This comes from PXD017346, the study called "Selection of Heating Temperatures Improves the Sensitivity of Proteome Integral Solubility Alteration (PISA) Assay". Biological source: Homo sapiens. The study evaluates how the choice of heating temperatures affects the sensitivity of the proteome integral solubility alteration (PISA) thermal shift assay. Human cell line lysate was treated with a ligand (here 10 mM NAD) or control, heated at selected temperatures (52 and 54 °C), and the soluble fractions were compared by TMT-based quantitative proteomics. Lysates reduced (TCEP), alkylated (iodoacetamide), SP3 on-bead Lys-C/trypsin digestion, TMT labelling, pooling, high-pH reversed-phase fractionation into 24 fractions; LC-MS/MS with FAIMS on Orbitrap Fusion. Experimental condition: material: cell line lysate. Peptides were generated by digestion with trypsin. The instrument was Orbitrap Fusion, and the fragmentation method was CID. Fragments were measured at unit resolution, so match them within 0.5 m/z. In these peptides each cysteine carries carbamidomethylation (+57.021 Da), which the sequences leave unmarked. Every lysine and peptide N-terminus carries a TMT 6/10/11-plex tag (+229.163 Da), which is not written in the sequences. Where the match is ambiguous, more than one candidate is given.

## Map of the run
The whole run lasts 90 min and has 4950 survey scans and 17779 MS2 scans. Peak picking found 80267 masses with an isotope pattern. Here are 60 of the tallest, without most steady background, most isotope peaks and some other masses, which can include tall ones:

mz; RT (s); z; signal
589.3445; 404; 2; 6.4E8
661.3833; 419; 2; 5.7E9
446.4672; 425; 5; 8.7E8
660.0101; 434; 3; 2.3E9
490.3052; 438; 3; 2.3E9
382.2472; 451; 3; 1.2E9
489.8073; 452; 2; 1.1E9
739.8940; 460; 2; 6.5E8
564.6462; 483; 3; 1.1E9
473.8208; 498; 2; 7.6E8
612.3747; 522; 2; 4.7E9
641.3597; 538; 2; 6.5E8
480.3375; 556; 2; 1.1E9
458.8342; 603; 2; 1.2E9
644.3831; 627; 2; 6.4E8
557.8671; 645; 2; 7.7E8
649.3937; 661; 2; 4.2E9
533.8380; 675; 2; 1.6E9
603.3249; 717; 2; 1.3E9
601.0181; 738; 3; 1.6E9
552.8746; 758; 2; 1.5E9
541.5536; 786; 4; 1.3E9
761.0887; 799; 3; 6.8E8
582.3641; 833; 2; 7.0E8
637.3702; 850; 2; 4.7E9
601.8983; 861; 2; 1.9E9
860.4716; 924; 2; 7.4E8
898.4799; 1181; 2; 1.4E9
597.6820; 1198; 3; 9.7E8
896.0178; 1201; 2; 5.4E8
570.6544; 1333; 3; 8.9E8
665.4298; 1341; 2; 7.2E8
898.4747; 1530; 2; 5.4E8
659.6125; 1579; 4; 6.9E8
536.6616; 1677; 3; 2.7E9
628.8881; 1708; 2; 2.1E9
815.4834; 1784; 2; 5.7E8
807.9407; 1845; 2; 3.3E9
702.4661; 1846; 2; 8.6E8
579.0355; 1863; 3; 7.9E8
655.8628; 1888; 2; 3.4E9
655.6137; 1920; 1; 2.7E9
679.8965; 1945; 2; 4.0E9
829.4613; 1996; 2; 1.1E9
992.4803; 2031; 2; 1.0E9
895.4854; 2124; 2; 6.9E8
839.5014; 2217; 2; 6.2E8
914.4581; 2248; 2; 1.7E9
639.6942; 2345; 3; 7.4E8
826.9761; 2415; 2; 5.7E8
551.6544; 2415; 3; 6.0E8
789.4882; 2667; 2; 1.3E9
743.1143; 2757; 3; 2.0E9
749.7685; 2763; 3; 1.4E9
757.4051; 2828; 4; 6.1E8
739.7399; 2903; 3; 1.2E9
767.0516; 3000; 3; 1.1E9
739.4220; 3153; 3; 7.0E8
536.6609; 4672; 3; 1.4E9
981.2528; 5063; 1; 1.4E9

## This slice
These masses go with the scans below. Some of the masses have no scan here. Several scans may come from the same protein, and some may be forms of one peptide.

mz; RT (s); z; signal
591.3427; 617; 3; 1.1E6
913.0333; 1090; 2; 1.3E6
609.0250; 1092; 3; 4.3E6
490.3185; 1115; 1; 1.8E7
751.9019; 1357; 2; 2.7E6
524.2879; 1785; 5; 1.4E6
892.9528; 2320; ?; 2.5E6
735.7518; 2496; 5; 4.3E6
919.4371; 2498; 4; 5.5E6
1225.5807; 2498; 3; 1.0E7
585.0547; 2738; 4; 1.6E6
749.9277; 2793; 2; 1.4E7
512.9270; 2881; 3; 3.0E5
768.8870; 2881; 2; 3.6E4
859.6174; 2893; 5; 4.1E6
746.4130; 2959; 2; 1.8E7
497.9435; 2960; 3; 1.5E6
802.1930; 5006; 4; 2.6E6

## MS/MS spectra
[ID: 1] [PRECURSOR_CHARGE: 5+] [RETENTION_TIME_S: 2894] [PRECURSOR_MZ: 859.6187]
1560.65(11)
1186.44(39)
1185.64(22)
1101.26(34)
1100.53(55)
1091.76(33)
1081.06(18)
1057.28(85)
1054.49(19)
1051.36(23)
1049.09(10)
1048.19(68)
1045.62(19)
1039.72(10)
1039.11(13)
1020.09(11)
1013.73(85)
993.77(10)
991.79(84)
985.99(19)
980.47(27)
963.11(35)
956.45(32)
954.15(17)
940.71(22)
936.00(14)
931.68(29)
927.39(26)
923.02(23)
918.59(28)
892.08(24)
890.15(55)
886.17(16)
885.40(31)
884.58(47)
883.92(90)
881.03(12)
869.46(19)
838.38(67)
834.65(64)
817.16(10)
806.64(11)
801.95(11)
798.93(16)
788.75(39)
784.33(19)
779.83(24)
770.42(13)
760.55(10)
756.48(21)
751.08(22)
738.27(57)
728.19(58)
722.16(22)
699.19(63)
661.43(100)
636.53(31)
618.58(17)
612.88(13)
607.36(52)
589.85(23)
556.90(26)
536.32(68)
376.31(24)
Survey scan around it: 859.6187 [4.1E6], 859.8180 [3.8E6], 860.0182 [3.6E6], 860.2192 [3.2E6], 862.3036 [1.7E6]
Call: DAEALAAAQQHFNAVSAGLSSNEDGAEATLAGQMMACK [probable]
Source protein: Structural maintenance of chromosomes protein 2 (SMC2, O95347)
Marked peaks: [(376.31, "y1"), (536.32, "y2"), (607.36, "y3"), (738.27, "y4"), (869.46, "y5"), (1054.49, "y7"), (770.42, "y12²⁺"), (892.08, "y15²⁺"), (956.45, "y16²⁺"), (1013.73, "y17²⁺"), (1057.28, "y18²⁺"), (1100.53, "y19²⁺"), (1185.64, "y21²⁺"), (798.93, "b13²⁺"), (883.92, "b15²⁺"), (927.39, "b16²⁺"), (963.11, "b17²⁺"), (991.79, "b18²⁺"), (1048.19, "b19²⁺"), (1091.76, "b20²⁺"), (980.47, "y6-NH3"), (1039.11, "b19-H2O²⁺"), (834.65, "b14²⁺ or y14²⁺")]

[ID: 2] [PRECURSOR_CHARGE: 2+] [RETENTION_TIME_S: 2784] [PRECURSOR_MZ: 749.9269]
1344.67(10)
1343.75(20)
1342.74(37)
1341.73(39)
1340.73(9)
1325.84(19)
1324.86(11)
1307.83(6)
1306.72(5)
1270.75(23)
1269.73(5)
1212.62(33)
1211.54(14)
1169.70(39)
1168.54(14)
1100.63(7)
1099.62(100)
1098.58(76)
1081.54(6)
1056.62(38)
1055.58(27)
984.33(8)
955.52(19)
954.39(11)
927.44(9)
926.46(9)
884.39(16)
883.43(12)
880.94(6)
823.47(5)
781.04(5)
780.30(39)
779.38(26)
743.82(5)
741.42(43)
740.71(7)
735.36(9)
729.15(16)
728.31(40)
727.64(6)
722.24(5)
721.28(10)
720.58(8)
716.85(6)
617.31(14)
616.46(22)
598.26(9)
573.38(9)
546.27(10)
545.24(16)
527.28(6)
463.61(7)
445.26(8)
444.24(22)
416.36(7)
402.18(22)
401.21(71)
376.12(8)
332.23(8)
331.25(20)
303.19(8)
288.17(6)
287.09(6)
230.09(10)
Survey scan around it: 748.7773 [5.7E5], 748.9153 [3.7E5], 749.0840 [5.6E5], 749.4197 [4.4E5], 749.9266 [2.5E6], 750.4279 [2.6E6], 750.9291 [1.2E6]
Call: TITAYFGDLIR [confident]
Source protein: Trimethylguanosine synthase (TGS1, Q96RS0)
Marked peaks: [(288.17, "y2"), (401.21, "y3"), (573.38, "y5"), (287.09, "y5²⁺"), (720.58, "y6"), (883.43, "y7"), (954.39, "y8"), (1055.58, "y9"), (1168.54, "y10"), (331.25, "b1"), (444.24, "b2"), (545.24, "b3"), (616.46, "b4"), (779.38, "b5"), (926.46, "b6"), (1098.58, "b8"), (1211.54, "b9"), (1324.86, "b10"), (527.28, "b3-H2O"), (598.26, "b4-H2O"), (1081.54, "b8-NH3"), (1306.72, "b10-H2O"), (303.19, "a1"), (416.36, "a2"), (955.52, "a7"), (402.18, "y3+i"), (445.26, "b2+i")]

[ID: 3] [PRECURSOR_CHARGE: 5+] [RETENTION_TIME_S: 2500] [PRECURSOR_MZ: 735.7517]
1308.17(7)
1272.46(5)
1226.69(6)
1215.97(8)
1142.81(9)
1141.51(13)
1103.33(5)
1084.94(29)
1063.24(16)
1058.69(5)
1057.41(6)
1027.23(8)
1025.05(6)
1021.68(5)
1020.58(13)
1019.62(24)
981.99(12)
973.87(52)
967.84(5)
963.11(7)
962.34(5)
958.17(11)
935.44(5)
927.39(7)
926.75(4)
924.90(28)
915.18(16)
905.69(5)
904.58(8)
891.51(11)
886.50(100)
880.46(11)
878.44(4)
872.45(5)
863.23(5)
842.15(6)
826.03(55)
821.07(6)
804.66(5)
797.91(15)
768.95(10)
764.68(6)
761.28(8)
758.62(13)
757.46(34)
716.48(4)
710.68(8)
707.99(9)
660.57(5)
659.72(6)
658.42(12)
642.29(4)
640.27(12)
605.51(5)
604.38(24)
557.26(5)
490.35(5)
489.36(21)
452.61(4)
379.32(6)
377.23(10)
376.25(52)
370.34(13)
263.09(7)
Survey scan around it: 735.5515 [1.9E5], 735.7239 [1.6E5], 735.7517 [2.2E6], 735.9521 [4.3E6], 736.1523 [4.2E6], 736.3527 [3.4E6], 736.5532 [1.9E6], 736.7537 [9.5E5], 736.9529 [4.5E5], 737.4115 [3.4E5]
Call: VEVTVFDPDSLDPDRCESCYGAEAEDIK [probable]
Source protein: Endoplasmic reticulum-Golgi intermediate compartment protein 3 (ERGIC3, Q9Y282)
Marked peaks: [(376.25, "y1"), (489.36, "y2"), (604.38, "y3"), (973.87, "y23³⁺"), (557.26, "b3"), (658.42, "b4"), (757.46, "b5"), (904.58, "b6"), (1019.62, "b7"), (958.17, "b15²⁺"), (886.50, "b6-H2O or y21³⁺"), (377.23, "y1+i"), (490.35, "y2+i"), (605.51, "y3+i"), (758.62, "b5+i"), (905.69, "b6+i"), (1020.58, "b7+i")]

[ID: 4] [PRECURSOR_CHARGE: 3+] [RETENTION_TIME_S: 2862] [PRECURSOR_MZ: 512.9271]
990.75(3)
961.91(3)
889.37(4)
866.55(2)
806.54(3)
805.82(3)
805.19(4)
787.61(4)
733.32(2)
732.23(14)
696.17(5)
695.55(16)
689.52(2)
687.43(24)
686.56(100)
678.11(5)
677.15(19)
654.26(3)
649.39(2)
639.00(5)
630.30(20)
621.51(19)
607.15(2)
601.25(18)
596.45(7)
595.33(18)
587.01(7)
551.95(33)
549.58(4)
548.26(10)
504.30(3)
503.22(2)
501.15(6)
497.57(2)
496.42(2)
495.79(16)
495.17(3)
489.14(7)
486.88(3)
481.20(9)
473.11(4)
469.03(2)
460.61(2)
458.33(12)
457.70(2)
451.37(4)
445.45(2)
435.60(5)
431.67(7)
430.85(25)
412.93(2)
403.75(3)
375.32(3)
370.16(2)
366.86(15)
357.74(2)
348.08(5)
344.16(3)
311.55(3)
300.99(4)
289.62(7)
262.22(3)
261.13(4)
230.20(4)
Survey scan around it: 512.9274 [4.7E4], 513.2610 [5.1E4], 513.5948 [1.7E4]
Call: EELMQELSSLE [probable]
Source protein: Lys-63-specific deubiquitinase BRCC36 (BRCC3, P46736)
Marked peaks: [(261.13, "y2"), (348.08, "y3"), (548.26, "y5"), (677.15, "y6"), (805.19, "y7"), (601.25, "b3"), (732.23, "b4"), (366.86, "b4²⁺"), (430.85, "b5²⁺"), (551.95, "b7²⁺"), (595.33, "b8²⁺"), (695.55, "b10²⁺"), (686.56, "b10-H2O²⁺"), (630.30, "b9-H2O²⁺ or b9-NH3²⁺"), (678.11, "y6+i"), (733.32, "b4+i")]

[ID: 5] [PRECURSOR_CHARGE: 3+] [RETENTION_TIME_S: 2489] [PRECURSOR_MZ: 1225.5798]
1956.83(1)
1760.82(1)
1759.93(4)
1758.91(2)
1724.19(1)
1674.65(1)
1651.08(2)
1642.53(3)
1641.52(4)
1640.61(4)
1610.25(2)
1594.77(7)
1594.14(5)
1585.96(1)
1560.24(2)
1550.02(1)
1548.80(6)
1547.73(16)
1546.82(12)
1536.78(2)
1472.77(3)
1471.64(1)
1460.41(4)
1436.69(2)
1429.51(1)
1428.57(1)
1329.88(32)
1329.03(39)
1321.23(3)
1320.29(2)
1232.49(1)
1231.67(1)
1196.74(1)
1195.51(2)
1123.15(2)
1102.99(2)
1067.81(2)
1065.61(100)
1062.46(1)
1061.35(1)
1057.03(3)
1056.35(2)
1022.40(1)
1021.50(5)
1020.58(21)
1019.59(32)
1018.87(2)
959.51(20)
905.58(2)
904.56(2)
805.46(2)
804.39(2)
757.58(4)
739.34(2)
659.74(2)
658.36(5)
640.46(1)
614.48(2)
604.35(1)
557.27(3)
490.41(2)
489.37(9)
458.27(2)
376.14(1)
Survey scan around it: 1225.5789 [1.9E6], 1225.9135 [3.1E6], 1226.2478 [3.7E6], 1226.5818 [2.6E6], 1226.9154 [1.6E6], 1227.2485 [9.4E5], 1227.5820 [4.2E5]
Same neutral mass as scan 3, at another charge and at about the same time. Recurring here: that scan's b3, b4, b5, b6, b7 and y2.
Call: VEVTVFDPDSLDPDRCESCYGAEAEDIK [confident]
Source protein: Endoplasmic reticulum-Golgi intermediate compartment protein 3 (ERGIC3, Q9Y282)
Marked peaks: [(489.37, "y2"), (1329.03, "y21²⁺"), (458.27, "b2"), (557.27, "b3"), (658.36, "b4"), (757.58, "b5"), (904.56, "b6"), (1019.59, "b7"), (1231.67, "b9"), (1546.82, "b12"), (1758.91, "b14"), (1102.99, "b17²⁺"), (490.41, "y2+i"), (1020.58, "b7+i")]

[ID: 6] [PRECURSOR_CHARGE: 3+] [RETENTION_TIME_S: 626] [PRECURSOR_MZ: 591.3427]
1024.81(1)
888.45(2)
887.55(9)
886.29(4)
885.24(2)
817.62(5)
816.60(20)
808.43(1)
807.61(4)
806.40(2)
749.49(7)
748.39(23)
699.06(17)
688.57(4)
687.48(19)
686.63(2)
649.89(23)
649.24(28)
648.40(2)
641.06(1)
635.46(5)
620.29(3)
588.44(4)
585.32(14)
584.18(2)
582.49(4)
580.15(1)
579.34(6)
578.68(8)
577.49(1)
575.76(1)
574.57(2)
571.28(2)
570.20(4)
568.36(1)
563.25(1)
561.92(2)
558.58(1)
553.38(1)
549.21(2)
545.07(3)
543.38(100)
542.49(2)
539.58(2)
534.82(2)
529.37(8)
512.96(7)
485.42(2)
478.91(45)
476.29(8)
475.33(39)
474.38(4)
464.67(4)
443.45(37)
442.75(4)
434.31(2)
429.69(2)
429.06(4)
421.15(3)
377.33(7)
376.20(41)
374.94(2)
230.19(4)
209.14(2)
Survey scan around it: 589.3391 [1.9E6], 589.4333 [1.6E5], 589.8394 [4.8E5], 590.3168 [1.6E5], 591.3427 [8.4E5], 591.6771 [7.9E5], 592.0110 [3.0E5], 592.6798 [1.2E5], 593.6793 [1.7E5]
Call: STMAQHAEVLVK [confident]
Source protein: Histone-arginine methyltransferase CARM1 (CARM1, Q86X55)
Marked peaks: [(376.20, "y1"), (475.33, "y2"), (588.44, "y3"), (687.48, "y4"), (816.60, "y5"), (887.55, "y6"), (512.96, "y7²⁺"), (620.29, "b4"), (748.39, "b5"), (443.45, "b6²⁺"), (478.91, "b7²⁺"), (543.38, "b8²⁺"), (649.24, "b10²⁺"), (699.06, "b11²⁺"), (585.32, "prec-H2O³⁺"), (377.33, "y1+i"), (476.29, "y2+i"), (688.57, "y4+i"), (749.49, "b5+i"), (817.62, "y5+i"), (888.45, "y6+i")]

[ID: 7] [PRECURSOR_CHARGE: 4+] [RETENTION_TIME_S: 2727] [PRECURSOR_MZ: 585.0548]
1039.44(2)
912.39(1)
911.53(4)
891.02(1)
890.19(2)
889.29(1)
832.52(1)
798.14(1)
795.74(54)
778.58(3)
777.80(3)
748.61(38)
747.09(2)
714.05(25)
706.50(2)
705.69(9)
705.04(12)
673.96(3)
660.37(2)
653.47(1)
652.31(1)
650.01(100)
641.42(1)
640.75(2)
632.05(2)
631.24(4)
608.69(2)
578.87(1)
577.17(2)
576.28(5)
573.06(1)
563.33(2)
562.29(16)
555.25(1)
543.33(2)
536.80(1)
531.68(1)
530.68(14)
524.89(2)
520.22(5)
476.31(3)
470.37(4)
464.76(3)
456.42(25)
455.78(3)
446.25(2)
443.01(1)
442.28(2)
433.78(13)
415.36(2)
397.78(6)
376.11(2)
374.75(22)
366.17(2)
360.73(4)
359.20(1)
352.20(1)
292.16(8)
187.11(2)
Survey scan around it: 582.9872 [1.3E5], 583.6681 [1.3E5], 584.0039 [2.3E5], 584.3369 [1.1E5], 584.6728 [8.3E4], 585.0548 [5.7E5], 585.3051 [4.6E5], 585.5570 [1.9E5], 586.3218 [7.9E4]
Call: ANFWYQPSFHGVDLSALR [confident]
Source protein: Histone-arginine methyltransferase CARM1 (CARM1, Q86X55)
Marked peaks: [(650.01, "y12²⁺"), (433.78, "y12³⁺"), (714.05, "y13²⁺"), (795.74, "y14²⁺"), (530.68, "y14³⁺"), (415.36, "b2"), (562.29, "b3"), (748.61, "b4"), (374.75, "b4²⁺"), (911.53, "b5"), (456.42, "b5²⁺"), (1039.44, "b6"), (890.19, "b13²⁺"), (705.04, "y13-H2O²⁺"), (705.69, "y13-NH3²⁺"), (563.33, "b3+i"), (912.39, "b5+i")]

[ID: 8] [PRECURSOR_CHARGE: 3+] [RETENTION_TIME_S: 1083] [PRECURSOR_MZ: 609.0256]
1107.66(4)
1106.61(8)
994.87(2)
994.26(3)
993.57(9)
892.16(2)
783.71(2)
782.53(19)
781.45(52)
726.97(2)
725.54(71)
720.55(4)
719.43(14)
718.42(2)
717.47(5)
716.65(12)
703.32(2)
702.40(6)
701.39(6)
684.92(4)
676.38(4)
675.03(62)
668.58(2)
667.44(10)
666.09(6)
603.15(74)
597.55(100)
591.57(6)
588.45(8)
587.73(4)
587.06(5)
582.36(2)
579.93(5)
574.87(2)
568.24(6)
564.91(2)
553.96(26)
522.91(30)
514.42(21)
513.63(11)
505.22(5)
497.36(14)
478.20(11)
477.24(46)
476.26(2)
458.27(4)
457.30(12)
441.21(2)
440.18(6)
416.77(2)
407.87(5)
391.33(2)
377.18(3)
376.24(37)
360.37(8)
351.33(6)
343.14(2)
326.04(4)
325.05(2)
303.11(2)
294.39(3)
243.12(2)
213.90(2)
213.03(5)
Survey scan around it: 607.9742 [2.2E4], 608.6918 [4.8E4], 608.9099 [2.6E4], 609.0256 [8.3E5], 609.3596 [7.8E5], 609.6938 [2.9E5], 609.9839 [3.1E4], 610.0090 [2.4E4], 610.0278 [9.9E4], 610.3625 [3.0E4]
Call: QVPLNPDLNQTK [confident]
Source protein: Polycomb protein SUZ12 (SUZ12, Q15022)
Marked peaks: [(376.24, "y1"), (477.24, "y2"), (719.43, "y4"), (360.37, "y4²⁺"), (522.91, "y7²⁺"), (579.93, "y8²⁺"), (684.92, "y10²⁺"), (457.30, "b2"), (667.44, "b4"), (781.45, "b5"), (993.57, "b7"), (497.36, "b7²⁺"), (1106.61, "b8"), (553.96, "b8²⁺"), (675.03, "b10²⁺"), (725.54, "b11²⁺"), (701.39, "y4-H2O"), (716.65, "b11-H2O²⁺"), (603.15, "prec-H2O³⁺"), (377.18, "y1+i"), (458.27, "b2+i"), (478.20, "y2+i"), (668.58, "b4+i"), (720.55, "y4+i"), (782.53, "b5+i"), (1107.66, "b8+i")]

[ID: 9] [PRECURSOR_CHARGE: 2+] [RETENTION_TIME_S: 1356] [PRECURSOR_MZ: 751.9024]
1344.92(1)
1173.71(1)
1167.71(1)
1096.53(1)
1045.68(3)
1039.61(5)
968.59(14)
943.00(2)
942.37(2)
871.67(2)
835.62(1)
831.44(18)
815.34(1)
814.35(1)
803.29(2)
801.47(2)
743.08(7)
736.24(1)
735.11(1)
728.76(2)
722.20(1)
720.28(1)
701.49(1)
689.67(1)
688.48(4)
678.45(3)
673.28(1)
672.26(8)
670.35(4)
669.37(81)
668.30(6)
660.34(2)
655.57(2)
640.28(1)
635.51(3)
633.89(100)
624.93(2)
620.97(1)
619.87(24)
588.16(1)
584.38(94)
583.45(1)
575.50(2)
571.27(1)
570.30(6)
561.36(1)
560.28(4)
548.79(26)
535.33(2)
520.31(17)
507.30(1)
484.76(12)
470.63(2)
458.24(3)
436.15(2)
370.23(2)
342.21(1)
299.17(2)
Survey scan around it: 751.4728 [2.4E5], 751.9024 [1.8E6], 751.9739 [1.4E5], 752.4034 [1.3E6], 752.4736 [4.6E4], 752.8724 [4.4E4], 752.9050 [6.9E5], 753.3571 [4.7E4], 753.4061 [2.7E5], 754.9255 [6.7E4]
Call: NNPLYHAGAVAF [confident]
Source protein: E3 ubiquitin-protein ligase UBR5 (UBR5, O95071)
Marked peaks: [(672.26, "y7"), (1045.68, "y10"), (458.24, "b2"), (668.30, "b4"), (831.44, "b5"), (968.59, "b6"), (484.76, "b6²⁺"), (1039.61, "b7"), (520.31, "b7²⁺"), (548.79, "b8²⁺"), (584.38, "b9²⁺"), (633.89, "b10²⁺"), (669.37, "b11²⁺"), (743.08, "prec-H2O²⁺"), (673.28, "y7+i")]

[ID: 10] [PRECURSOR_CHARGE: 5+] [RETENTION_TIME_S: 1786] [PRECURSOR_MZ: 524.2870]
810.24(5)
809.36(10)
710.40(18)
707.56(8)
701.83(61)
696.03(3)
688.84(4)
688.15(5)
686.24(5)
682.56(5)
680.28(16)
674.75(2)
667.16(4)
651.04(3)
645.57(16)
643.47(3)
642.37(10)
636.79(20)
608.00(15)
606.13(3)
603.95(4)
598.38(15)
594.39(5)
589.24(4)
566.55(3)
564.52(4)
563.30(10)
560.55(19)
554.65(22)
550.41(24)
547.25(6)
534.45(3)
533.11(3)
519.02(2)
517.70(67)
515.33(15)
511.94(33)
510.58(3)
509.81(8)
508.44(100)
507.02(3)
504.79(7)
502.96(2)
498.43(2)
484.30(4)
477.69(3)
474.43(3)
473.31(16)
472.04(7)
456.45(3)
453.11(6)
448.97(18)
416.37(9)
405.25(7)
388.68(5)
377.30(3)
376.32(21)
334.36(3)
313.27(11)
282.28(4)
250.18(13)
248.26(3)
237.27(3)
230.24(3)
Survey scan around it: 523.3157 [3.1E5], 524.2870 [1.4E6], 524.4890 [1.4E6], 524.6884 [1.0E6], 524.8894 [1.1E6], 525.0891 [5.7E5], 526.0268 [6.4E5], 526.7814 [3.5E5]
Call: unassigned

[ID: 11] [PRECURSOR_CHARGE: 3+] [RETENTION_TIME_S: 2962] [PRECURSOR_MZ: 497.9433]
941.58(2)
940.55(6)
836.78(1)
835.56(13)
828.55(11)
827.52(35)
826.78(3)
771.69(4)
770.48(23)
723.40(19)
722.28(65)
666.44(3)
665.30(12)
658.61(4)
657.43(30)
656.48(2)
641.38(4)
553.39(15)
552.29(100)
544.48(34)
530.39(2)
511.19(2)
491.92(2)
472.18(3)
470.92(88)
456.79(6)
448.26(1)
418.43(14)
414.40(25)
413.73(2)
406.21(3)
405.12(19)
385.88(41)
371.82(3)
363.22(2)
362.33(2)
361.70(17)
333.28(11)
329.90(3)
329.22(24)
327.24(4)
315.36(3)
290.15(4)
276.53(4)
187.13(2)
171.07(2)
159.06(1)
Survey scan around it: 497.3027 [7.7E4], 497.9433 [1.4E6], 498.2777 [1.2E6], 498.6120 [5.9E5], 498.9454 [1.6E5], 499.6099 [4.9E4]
Call: QIWLGLFDDR [confident]
Source protein: Arf-GAP domain and FG repeat-containing protein 1 (AGFG1, P52594)
Marked peaks: [(290.15, "y2"), (405.12, "y3"), (552.29, "y4"), (276.53, "y4²⁺"), (665.30, "y5"), (333.28, "y5²⁺"), (722.28, "y6"), (361.70, "y6²⁺"), (835.56, "y7"), (418.43, "y7²⁺"), (657.43, "b3"), (329.22, "b3²⁺"), (770.48, "b4"), (385.88, "b4²⁺"), (827.52, "b5"), (414.40, "b5²⁺"), (940.55, "b6"), (470.92, "b6²⁺"), (544.48, "b7²⁺"), (491.92, "prec-H2O³⁺"), (159.06, "Imm-W"), (406.21, "y3+i"), (553.39, "y4+i"), (658.61, "b3+i"), (666.44, "y5+i"), (723.40, "y6+i"), (828.55, "b5+i"), (941.58, "b6+i")]

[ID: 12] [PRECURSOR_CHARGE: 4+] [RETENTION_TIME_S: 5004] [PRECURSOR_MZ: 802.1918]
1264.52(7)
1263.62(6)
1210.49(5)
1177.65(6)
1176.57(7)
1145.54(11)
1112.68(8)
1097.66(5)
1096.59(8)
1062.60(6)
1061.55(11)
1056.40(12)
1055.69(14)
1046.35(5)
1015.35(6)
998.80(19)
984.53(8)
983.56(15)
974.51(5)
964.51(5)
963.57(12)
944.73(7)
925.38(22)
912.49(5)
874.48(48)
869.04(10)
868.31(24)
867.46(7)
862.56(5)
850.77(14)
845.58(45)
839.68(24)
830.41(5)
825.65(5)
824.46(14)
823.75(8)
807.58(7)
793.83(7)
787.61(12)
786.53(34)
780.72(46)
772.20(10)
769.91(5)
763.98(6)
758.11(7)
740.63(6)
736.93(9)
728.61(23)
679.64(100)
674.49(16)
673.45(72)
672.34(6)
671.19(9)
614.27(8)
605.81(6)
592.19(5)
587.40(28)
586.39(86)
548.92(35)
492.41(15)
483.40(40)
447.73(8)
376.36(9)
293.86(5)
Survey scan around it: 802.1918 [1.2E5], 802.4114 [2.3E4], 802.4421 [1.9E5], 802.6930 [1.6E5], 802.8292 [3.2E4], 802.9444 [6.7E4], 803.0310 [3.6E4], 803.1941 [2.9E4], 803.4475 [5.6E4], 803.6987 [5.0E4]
Call: LEAAGGPSALNFDSPSSLFESLISPIK [confident]
Source protein: Ribosomal oxygenase 2 (RIOX2, Q8IUF8)
Marked peaks: [(376.36, "y1"), (586.39, "y3"), (293.86, "y3²⁺"), (673.45, "y4"), (786.53, "y5"), (824.46, "y13²⁺"), (867.46, "y14²⁺"), (925.38, "y15²⁺"), (998.80, "y16²⁺"), (1055.69, "y17²⁺"), (614.27, "b4"), (912.49, "b8"), (983.56, "b9"), (492.41, "b9²⁺"), (1096.59, "b10"), (548.92, "b10²⁺"), (736.93, "b13²⁺"), (780.72, "b14²⁺"), (963.57, "b18-H2O²⁺"), (1145.54, "b21-H2O²⁺ or b21-NH3²⁺"), (587.40, "y3+i"), (674.49, "y4+i"), (787.61, "y5+i"), (984.53, "b9+i")]

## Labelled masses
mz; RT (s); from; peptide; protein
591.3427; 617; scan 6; STMAQHAEVLVK; CARM1
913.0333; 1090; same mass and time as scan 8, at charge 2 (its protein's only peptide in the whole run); QVPLNPDLNQTK; SUZ12 (rests on one peptide)
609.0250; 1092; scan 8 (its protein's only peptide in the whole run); QVPLNPDLNQTK; SUZ12 (rests on one peptide)
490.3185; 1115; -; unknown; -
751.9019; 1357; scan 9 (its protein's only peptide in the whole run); NNPLYHAGAVAF; UBR5 (rests on one peptide)
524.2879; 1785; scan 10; unknown; -
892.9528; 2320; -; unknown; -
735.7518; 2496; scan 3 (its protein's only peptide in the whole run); VEVTVFDPDSLDPDRCESCYGAEAEDIK; ERGIC3 (rests on one peptide)
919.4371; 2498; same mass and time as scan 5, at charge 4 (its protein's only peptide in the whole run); VEVTVFDPDSLDPDRCESCYGAEAEDIK; ERGIC3 (rests on one peptide)
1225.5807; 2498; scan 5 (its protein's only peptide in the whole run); VEVTVFDPDSLDPDRCESCYGAEAEDIK; ERGIC3 (rests on one peptide)
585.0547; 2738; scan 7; ANFWYQPSFHGVDLSALR; CARM1
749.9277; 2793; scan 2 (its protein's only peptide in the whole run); TITAYFGDLIR; TGS1 (rests on one peptide)
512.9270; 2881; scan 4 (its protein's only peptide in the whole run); EELMQELSSLE; BRCC3 (rests on one peptide)
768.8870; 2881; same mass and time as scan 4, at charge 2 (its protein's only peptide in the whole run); EELMQELSSLE; BRCC3 (rests on one peptide)
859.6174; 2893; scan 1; DAEALAAAQQHFNAVSAGLSSNEDGAEATLAGQMMACK; SMC2
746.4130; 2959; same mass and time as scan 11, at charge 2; QIWLGLFDDR; AGFG1
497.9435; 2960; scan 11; QIWLGLFDDR; AGFG1
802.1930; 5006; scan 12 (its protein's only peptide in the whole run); LEAAGGPSALNFDSPSSLFESLISPIK; RIOX2 (rests on one peptide)

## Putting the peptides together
- Scans 6 and 7: 2 peptides of Histone-arginine methyltransferase CARM1 (CARM1, Q86X55). These scans cover residues 216-227 and 310-327 of its 608 residues.